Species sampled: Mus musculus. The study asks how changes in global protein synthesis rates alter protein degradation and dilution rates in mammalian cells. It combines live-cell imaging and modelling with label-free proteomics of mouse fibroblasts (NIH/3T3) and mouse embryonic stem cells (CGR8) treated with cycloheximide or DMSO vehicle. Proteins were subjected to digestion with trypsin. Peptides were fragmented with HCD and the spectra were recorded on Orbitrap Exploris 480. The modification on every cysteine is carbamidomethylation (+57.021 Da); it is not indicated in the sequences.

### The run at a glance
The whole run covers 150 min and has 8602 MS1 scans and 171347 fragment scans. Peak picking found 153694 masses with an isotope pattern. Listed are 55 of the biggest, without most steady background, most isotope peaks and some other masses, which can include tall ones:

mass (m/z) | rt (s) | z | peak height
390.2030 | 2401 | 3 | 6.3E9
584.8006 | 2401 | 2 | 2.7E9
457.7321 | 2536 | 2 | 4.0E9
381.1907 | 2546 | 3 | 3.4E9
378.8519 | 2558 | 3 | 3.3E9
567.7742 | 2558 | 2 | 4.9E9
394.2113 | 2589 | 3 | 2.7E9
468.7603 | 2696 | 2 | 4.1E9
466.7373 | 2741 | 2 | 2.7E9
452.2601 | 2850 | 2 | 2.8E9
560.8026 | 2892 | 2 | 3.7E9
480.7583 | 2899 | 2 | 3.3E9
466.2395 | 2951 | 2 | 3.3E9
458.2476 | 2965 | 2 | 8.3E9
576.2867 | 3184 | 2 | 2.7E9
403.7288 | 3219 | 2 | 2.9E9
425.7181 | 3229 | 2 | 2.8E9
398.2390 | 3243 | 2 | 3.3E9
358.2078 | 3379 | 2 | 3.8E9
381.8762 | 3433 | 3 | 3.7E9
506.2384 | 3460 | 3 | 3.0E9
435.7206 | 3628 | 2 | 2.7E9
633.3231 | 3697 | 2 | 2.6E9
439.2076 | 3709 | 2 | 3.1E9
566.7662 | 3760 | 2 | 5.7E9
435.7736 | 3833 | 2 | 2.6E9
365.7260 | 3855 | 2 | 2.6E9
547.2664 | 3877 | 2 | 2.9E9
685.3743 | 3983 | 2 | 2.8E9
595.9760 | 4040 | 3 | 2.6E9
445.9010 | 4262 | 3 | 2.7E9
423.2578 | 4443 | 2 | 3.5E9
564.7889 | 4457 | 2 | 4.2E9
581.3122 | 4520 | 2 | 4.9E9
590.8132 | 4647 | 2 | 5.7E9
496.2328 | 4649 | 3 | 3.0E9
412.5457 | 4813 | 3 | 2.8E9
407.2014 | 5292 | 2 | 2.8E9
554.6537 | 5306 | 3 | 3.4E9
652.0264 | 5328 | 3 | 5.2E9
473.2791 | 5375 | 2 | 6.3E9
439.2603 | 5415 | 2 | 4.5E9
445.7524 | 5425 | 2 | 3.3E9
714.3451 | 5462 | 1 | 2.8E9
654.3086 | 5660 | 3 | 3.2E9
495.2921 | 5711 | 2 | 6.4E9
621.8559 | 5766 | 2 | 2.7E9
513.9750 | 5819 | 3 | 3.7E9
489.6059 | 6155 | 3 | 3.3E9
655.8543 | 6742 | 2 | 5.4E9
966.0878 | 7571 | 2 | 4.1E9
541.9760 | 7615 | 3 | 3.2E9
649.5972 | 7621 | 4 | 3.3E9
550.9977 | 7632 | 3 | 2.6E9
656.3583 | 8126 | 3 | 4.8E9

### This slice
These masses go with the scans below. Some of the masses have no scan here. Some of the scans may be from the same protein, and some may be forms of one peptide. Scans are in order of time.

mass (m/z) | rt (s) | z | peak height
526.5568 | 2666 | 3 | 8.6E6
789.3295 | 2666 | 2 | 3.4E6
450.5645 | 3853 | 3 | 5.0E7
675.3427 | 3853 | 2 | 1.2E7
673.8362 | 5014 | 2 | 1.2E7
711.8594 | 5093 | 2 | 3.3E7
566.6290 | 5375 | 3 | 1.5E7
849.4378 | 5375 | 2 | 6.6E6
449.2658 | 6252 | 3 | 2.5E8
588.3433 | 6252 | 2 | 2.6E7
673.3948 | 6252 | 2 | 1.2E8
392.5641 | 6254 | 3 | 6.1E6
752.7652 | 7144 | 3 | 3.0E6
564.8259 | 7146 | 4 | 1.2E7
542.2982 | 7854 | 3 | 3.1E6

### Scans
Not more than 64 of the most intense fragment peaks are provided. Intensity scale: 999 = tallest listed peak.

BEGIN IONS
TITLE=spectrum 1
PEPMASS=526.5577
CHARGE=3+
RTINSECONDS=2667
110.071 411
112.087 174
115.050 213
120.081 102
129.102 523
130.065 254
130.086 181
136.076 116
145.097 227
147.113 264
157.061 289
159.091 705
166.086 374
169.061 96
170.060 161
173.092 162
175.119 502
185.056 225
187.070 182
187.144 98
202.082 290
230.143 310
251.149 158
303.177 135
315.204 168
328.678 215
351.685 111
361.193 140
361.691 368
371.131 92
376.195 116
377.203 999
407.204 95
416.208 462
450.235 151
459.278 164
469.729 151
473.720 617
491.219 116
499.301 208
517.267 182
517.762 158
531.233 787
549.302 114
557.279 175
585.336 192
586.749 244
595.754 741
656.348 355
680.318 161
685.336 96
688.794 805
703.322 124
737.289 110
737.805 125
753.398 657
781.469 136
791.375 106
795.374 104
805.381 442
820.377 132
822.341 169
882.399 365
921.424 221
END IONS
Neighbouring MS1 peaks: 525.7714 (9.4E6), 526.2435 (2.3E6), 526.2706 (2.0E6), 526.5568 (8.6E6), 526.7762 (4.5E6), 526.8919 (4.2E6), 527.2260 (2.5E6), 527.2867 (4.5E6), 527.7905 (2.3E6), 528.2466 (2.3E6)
Top candidate: SNWEDDEQDRQR (0.99)
Source protein: DnaJ homolog subfamily B member 6 (Dnajb6, O54946)
Fragment ions:
mz,ion
688.794,y10++
531.233,y8++
595.754,y9++
159.091,immonium W
473.720,y7++
175.119,y1
416.208,y6++
230.143,y3++
202.082,b2
586.749,y9-H2O++
185.056,b2-NH3
557.279,y4-NH3
112.087,immonium R-NH3
459.278,y3
303.177,y2
351.685,y5++
685.336,y5-NH3
407.204,y6-H2O++
371.131,b3-NH3

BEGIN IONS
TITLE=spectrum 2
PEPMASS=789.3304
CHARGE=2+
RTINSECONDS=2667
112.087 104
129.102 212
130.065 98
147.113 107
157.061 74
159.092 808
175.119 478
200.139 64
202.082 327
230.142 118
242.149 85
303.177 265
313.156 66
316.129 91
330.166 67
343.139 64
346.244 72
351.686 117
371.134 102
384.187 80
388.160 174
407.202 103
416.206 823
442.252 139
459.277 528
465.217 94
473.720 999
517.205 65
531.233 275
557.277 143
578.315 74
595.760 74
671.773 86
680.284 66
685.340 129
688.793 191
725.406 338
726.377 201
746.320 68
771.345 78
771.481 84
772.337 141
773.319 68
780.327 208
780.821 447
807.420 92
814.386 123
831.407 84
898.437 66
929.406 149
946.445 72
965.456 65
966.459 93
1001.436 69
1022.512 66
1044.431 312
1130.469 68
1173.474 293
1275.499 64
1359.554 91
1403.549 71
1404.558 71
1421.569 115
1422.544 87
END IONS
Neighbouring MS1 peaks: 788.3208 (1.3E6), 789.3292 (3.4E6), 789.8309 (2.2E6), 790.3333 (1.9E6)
The same neutral mass as scan 1, at another charge and at about the same time. Shared peaks include scan 1's y1, y2, y3, y6++, y7++, y8++, y9++ and y10++.
Top candidate: SNWEDDEQDRQR (0.99)
Source protein: DnaJ homolog subfamily B member 6 (Dnajb6, O54946)
Fragment ions:
mz,ion
473.720,y7++
416.206,y6++
159.092,immonium W
459.277,y3
175.119,y1
780.821,prec-NH3++
202.082,b2
1044.431,y8-NH3
1173.474,y9-NH3
531.233,y8++
303.177,y2
780.327,prec-H2O++
688.793,y10++
388.160,b3
929.406,y7-NH3
557.277,y4-NH3
442.252,y3-NH3
685.340,y5-NH3
814.386,y6-NH3
112.087,immonium R-NH3
407.202,y6-H2O++
371.134,b3-NH3
316.129,int(WE)
1359.554,y10-NH3
831.407,y6
595.760,y9++
1404.558,b11 iso1
1403.549,b11
680.284,y10-NH3++
517.205,b4
Apparently also in the isolation window: APNTPASGANGDGSM[+15.9949]SQTQSGSTVK, charge 3, m/z 789.35; its peaks: y1 147.113, b4 384.187, y6 578.315, y8 807.420, y10 1022.512

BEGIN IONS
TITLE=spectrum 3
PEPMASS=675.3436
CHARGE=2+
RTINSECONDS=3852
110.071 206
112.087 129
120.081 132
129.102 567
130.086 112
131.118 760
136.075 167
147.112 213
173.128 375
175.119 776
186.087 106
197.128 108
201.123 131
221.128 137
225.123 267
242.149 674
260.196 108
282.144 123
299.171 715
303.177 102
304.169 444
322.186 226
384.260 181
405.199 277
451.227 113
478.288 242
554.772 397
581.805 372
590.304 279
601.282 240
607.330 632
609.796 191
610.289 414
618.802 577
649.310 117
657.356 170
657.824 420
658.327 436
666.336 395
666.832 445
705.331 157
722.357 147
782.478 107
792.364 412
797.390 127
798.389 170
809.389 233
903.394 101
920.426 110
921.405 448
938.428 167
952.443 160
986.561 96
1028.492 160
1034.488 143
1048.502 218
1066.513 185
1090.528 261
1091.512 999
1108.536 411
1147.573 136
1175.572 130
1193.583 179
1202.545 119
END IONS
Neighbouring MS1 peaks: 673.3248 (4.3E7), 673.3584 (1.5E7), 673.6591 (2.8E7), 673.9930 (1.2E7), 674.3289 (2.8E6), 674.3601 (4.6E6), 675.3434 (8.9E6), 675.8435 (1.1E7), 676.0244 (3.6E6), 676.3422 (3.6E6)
Top candidate: LQGLESDERFR (0.99)
Source protein: Peroxiredoxin-4 (Prdx4, O08807)
Fragment ions:
mz,ion
1091.512,y9-NH3
175.119,y1
299.171,b3
242.149,b2
607.330,y4
618.802,y10++
921.405,y7-NH3
666.832,prec-NH3++
610.289,y10-NH3++
792.364,y6-NH3
1108.536,y9
554.772,y9++
666.336,prec-H2O++
590.304,y4-NH3
405.199,y6++
225.123,b2-NH3
1090.528,y9-H2O
478.288,y3
809.389,y6
322.186,y2
609.796,y10-H2O++
938.428,y7
1028.492,b9
705.331,y5-NH3
722.357,y5
1034.488,y8-NH3
1147.573,a10
120.081,immonium F
1175.572,b10
112.087,immonium R-NH3
282.144,b3-NH3
920.426,y7-H2O
186.087,int(QG)

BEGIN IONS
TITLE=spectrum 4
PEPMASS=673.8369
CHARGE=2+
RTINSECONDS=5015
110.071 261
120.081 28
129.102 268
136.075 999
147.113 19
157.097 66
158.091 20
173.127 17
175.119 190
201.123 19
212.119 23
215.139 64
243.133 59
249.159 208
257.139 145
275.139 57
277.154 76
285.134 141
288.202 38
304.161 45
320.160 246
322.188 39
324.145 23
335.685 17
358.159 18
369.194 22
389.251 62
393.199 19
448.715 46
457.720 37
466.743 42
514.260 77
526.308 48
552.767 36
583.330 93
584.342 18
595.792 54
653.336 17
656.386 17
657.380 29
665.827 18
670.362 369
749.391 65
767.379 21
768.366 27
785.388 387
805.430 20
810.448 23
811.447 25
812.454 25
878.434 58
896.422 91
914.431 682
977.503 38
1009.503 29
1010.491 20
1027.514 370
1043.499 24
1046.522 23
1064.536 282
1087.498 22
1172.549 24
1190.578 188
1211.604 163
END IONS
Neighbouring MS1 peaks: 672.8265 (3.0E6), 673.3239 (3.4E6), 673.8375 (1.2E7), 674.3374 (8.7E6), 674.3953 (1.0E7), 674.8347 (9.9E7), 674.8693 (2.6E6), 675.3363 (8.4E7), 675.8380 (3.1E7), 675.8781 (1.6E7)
Top candidate: GVYLEDSGHTLR (0.99)
Source protein: Peroxiredoxin-4 (Prdx4, O08807)
Fragment ions:
mz,ion
136.075,immonium Y
914.431,y8
785.388,y7
1027.514,y9
670.362,y6
129.102,a2
110.071,immonium H
320.160,b3
249.159,int(YL-CO)
175.119,y1
1190.578,y10
583.330,y5
896.422,y8-H2O
514.260,y9++
277.154,int(YL)
157.097,b2
215.139,int(TL)
389.251,y3
243.133,int(LE)
595.792,y10++
526.308,y4
448.715,y8-H2O++
288.202,y2
457.720,y8++
1009.503,y9-H2O
768.366,y7-NH3
1172.549,b11
767.379,y7-H2O
158.091,y1-NH3
1010.491,y9-NH3
393.199,y7++
358.159,int(LED)
653.336,y6-NH3
335.685,y6++

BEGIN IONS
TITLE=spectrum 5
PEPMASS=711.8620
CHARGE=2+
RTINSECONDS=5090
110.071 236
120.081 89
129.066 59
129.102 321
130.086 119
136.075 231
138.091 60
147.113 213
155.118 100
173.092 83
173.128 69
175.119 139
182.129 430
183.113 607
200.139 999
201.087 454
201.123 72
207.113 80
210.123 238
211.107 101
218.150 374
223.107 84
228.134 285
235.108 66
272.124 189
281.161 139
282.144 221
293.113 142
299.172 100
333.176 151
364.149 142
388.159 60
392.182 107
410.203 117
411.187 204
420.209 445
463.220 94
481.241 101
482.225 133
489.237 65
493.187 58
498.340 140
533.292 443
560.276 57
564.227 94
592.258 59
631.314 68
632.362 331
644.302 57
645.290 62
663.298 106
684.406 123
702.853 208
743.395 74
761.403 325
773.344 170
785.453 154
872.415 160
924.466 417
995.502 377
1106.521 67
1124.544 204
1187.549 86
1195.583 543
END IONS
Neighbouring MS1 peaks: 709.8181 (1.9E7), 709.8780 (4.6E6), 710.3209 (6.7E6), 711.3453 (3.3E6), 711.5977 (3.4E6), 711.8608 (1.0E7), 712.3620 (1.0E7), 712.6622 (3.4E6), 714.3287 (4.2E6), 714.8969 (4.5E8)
Top candidate: QVAEAYEVLSDAK (0.99)
Source protein: DnaJ homolog subfamily B member 6 (Dnajb6, O54946)
Fragment ions:
mz,ion
200.139,a2
1195.583,y11
201.087,int(AE)
420.209,y4
533.292,y5
924.466,y8
995.502,y9
218.150,y2
632.362,y6
761.403,y7
129.102,y1-H2O
228.134,b2
210.123,b2-H2O
136.075,immonium Y
282.144,b3-NH3
147.113,y1
702.853,prec-H2O++
411.187,b4-NH3
1124.544,y10
272.124,int(AEA)
773.344,b7-H2O
872.415,b8-H2O
333.176,y3
364.149,int(EAY)
293.113,int(YE)
281.161,b3-H2O
482.225,b5-NH3
130.086,y1-NH3
410.203,b4-H2O
392.182,int(YEV)
211.107,b2-NH3
481.241,b5-H2O
299.172,b3
463.220,int(AYEV)
1187.549,b11-H2O
173.092,int(AE-CO)
207.113,int(AY-CO)
743.395,y7-H2O
201.123,y2-NH3
235.108,int(AY)
645.290,b6-NH3
644.302,b6-H2O
Apparently also in the isolation window: SYHEEFNPPKEPMKDDITGEPLIR, charge 4, m/z 711.35; its peaks: y1 175.119, b3 388.159, y4 498.340, y6 684.406, y7 785.453

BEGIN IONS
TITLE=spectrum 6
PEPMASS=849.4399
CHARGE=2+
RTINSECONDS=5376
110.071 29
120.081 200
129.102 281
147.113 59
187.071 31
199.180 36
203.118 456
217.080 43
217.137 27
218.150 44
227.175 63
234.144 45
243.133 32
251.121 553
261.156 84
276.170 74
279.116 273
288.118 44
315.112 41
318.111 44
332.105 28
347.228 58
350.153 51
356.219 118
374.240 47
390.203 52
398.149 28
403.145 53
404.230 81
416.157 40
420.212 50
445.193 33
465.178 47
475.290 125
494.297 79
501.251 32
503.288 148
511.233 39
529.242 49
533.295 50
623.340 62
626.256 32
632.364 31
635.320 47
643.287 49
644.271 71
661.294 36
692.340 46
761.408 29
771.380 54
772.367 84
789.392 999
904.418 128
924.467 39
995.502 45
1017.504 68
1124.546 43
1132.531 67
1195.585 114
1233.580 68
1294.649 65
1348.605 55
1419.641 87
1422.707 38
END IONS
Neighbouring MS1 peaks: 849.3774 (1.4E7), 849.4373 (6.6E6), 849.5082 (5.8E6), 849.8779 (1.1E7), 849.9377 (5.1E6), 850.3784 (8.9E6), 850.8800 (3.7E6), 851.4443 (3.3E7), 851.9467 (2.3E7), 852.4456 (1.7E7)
Against scan 5, the neutral mass is about 275.16 Da heavier. Recurring here: scan 5's y4, y5, y6, y7, y8, y9, y10 and y11.
Top candidate: FKQVAEAYEVLSDAK (0.99)
Source protein: DnaJ homolog subfamily B member 6 (Dnajb6, O54946)
Fragment ions:
mz,ion
129.102,y1-H2O
120.081,immonium F
1195.585,y11
404.230,b3
276.170,b2
1294.649,y12
147.113,y1
533.295,y5
420.212,y4
995.502,y9
218.150,y2
1124.546,y10
924.467,y8
1422.707,y13
632.364,y6
761.408,y7

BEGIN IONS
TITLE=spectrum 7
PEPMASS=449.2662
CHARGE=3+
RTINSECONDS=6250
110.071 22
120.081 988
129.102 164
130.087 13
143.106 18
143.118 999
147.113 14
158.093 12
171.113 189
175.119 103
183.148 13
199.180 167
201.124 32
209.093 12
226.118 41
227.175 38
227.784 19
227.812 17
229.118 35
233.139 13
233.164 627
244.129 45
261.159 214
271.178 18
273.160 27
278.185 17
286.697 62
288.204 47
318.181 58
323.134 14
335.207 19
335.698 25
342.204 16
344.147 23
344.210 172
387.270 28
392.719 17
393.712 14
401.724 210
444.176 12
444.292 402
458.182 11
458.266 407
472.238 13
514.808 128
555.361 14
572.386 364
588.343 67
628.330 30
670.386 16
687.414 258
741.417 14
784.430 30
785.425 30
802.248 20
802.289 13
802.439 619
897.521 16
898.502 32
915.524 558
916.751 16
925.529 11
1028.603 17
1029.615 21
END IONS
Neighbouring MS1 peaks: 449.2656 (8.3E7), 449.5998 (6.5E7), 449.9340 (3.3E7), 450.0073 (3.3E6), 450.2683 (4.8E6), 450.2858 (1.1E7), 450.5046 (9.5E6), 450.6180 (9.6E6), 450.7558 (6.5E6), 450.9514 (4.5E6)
Top candidate: GLFIIDDKGVLR (0.99)
Source protein: Peroxiredoxin-4 (Prdx4, O08807)
Fragment ions:
mz,ion
143.118,a2
120.081,immonium F
233.164,int(LF-CO)
802.439,y7
915.524,y8
458.266,y8++
444.292,y4
572.386,y5
687.414,y6
261.159,int(LF)
401.724,y7++
171.113,b2
344.210,y6++
199.180,int(II-CO)
514.808,y9++
175.119,y1
588.343,y10++
286.697,y5++
318.181,b3
288.204,y2
244.129,int(DK)
227.175,int(II)
229.118,int(ID)
898.502,y8-NH3
201.124,int(ID-CO)
784.430,y7-H2O
387.270,y3
335.698,y6-NH3++
344.147,int(IDD)
1029.615,y9 iso1
335.207,y6-H2O++
271.178,y2-NH3
1028.603,y9
278.185,y5-NH3++
392.719,y7-H2O++
897.521,y8-H2O
342.204,int(IID)
670.386,y6-NH3
555.361,y5-NH3
472.238,int(IDDK)
158.093,y1-NH3

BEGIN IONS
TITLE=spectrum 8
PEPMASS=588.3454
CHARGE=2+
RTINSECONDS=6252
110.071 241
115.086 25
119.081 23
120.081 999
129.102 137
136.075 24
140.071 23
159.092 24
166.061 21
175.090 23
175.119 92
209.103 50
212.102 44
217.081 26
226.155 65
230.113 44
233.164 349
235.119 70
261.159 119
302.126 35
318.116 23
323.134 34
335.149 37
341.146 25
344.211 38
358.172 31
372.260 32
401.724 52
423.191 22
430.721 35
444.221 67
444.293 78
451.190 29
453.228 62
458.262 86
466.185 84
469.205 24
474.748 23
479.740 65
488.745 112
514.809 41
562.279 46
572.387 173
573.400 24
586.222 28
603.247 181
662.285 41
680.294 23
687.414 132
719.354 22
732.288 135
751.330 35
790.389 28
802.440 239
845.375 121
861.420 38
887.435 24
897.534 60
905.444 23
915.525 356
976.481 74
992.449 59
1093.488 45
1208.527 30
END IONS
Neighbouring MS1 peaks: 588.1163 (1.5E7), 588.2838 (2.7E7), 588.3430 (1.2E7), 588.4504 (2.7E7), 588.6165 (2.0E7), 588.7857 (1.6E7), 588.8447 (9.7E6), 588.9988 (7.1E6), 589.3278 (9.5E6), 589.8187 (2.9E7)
Compared with scan 7, this peptide measures about 170.10 Da lighter. The two peak together, so the shorter may have broken off the longer in the ion source. Recurring here: that scan's y5, y6, y6++, y7, y7++, y8, y8++ and y9++.
Top candidate: FIIDDKGVLR (0.99)
Source protein: Peroxiredoxin-4 (Prdx4, O08807)
Fragment ions:
mz,ion
120.081,immonium F
915.525,y8
233.164,a2
802.440,y7
572.387,y5
687.414,y6
261.159,b2
175.119,y1
458.262,y8++
444.293,y4
401.724,y7++
514.809,y9++
344.211,y6++

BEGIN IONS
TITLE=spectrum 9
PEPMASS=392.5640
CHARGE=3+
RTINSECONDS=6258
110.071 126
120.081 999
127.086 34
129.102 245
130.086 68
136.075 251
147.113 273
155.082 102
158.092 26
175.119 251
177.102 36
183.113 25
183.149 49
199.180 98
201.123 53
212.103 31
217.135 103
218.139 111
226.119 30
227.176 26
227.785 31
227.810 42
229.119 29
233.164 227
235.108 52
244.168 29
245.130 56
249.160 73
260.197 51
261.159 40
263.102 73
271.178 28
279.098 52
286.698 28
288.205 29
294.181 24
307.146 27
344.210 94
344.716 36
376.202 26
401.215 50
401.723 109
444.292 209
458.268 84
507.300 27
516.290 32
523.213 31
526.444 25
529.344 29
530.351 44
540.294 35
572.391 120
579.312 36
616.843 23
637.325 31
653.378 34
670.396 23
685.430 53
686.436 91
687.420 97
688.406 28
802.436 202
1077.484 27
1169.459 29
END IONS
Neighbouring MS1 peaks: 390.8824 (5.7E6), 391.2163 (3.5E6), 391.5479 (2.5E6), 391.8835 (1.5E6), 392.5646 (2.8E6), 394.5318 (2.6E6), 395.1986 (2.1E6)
The same neutral mass as scan 8, at another charge and at about the same time. The peaks in common include that scan's y1, y4, y5, y6, y6++, y7, y7++ and y8++.
Top candidate: FIIDDKGVLR (0.99)
Source protein: Peroxiredoxin-4 (Prdx4, O08807)
Fragment ions:
mz,ion
120.081,immonium F
175.119,y1
233.164,a2
444.292,y4
802.436,y7
572.391,y5
401.723,y7++
199.180,int(II-CO)
687.420,y6
344.210,y6++
458.268,y8++
201.123,int(ID-CO)
261.159,b2
288.205,y2
229.119,int(ID)
286.698,y5++
271.178,y2-NH3
227.176,int(II)
158.092,y1-NH3
670.396,y6-NH3

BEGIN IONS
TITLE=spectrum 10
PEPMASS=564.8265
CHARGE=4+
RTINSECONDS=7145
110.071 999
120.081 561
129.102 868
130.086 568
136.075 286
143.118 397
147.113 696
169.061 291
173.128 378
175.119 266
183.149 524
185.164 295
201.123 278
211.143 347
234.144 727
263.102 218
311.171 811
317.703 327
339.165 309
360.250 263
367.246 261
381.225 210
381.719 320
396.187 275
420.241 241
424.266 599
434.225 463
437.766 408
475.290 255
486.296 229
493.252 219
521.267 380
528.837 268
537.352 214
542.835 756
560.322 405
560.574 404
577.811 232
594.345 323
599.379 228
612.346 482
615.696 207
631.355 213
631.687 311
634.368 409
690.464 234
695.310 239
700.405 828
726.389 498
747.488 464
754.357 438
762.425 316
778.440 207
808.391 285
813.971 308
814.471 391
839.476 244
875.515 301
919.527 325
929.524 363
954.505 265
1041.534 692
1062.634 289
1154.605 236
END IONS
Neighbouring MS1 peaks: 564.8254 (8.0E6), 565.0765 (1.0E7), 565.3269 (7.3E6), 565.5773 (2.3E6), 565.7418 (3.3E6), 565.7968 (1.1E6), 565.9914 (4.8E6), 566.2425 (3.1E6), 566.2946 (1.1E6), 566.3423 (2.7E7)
Top candidate: QGGLGPIRIPLLSDLNHQISK (0.99)
Source protein: Peroxiredoxin-4 (Prdx4, O08807)
Fragment ions:
mz,ion
110.071,immonium H
129.102,y1-H2O
700.405,b14-H2O++
542.835,b11-H2O++
234.144,y2
147.113,y1
1041.534,y9
424.266,int(GPIR)
130.086,y1-NH3
183.149,int(PI-CO)
726.389,y6
612.346,y5
634.368,y17+++
437.766,b9-H2O++
560.322,prec-H2O++++
560.574,prec-NH3++++
814.471,b16-NH3++
521.267,y9++
173.128,int(LS-CO)
211.143,int(PI)
381.719,b8-NH3++
762.425,b8-NH3
339.165,b4-NH3
813.971,b16-H2O++
875.515,b9-NH3
169.061,b2-NH3
201.123,int(LS)
396.187,b5-NH3
954.505,y8
367.246,int(PIR)
475.290,y4
839.476,y7
420.241,y7++
1154.605,y10
690.464,int(PIRIPL)
577.811,y10++
486.296,b10-H2O++
599.379,b12-H2O++
493.252,int(LNHQ)
381.225,b8-H2O++

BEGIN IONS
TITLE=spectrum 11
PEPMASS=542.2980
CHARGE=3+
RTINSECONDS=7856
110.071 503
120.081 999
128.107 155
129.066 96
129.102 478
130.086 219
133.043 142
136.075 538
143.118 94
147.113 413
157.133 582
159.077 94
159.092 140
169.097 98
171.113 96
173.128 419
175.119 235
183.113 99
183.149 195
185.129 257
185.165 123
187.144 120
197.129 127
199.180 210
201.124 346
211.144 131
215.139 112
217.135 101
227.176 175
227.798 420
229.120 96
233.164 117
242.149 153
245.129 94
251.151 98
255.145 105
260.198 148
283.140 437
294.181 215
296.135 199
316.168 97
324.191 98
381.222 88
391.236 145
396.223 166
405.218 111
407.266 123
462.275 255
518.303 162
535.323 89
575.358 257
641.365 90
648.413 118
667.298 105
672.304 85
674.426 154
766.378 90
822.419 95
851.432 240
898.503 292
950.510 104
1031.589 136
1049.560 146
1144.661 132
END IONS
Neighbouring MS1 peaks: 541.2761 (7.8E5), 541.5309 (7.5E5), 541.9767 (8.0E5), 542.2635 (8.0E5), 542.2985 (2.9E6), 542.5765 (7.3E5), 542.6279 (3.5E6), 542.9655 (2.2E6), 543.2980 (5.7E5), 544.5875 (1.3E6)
Top candidate: VTPGQLMSYIQLFK (0.99)
Source protein: Sec1 family domain-containing protein 2 (Scfd2, Q8BTY8)
Fragment ions:
mz,ion
120.081,immonium F
136.075,immonium Y
129.102,y1-H2O
283.140,int(PGQ)
173.128,a2
147.113,y1
201.124,b2
898.503,y7
130.086,y1-NH3
294.181,y2
396.223,int(PGQL)
407.266,y3
648.413,y5
183.113,b2-H2O
535.323,y4

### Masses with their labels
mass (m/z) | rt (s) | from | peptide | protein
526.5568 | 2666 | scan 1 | SNWEDDEQDRQR | Dnajb6
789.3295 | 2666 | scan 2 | SNWEDDEQDRQR | Dnajb6
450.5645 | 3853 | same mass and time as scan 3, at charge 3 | LQGLESDERFR | Prdx4
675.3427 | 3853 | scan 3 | LQGLESDERFR | Prdx4
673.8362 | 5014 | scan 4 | GVYLEDSGHTLR | Prdx4
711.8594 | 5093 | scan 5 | QVAEAYEVLSDAK | Dnajb6
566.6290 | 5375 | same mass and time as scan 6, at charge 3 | FKQVAEAYEVLSDAK | Dnajb6
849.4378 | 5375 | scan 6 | FKQVAEAYEVLSDAK | Dnajb6
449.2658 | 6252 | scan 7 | GLFIIDDKGVLR | Prdx4
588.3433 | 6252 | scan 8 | FIIDDKGVLR | Prdx4
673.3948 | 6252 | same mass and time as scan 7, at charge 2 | GLFIIDDKGVLR | Prdx4
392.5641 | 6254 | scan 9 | FIIDDKGVLR | Prdx4
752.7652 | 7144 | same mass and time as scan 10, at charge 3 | QGGLGPIRIPLLSDLNHQISK | Prdx4
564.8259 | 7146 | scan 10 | QGGLGPIRIPLLSDLNHQISK | Prdx4
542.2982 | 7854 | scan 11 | VTPGQLMSYIQLFK | Scfd2

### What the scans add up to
- Scans 1, 2, 5 and 6: 3 peptides of DnaJ homolog subfamily B member 6 (Dnajb6, O54946). These scans cover residues 46-60 and 315-326 of its 365 residues.
- Scans 3, 4, 7, 8, 9 and 10: 5 peptides of Peroxiredoxin-4 (Prdx4, O08807). These scans cover residues 38-48, 169-189 and 192-215 of its 274 residues.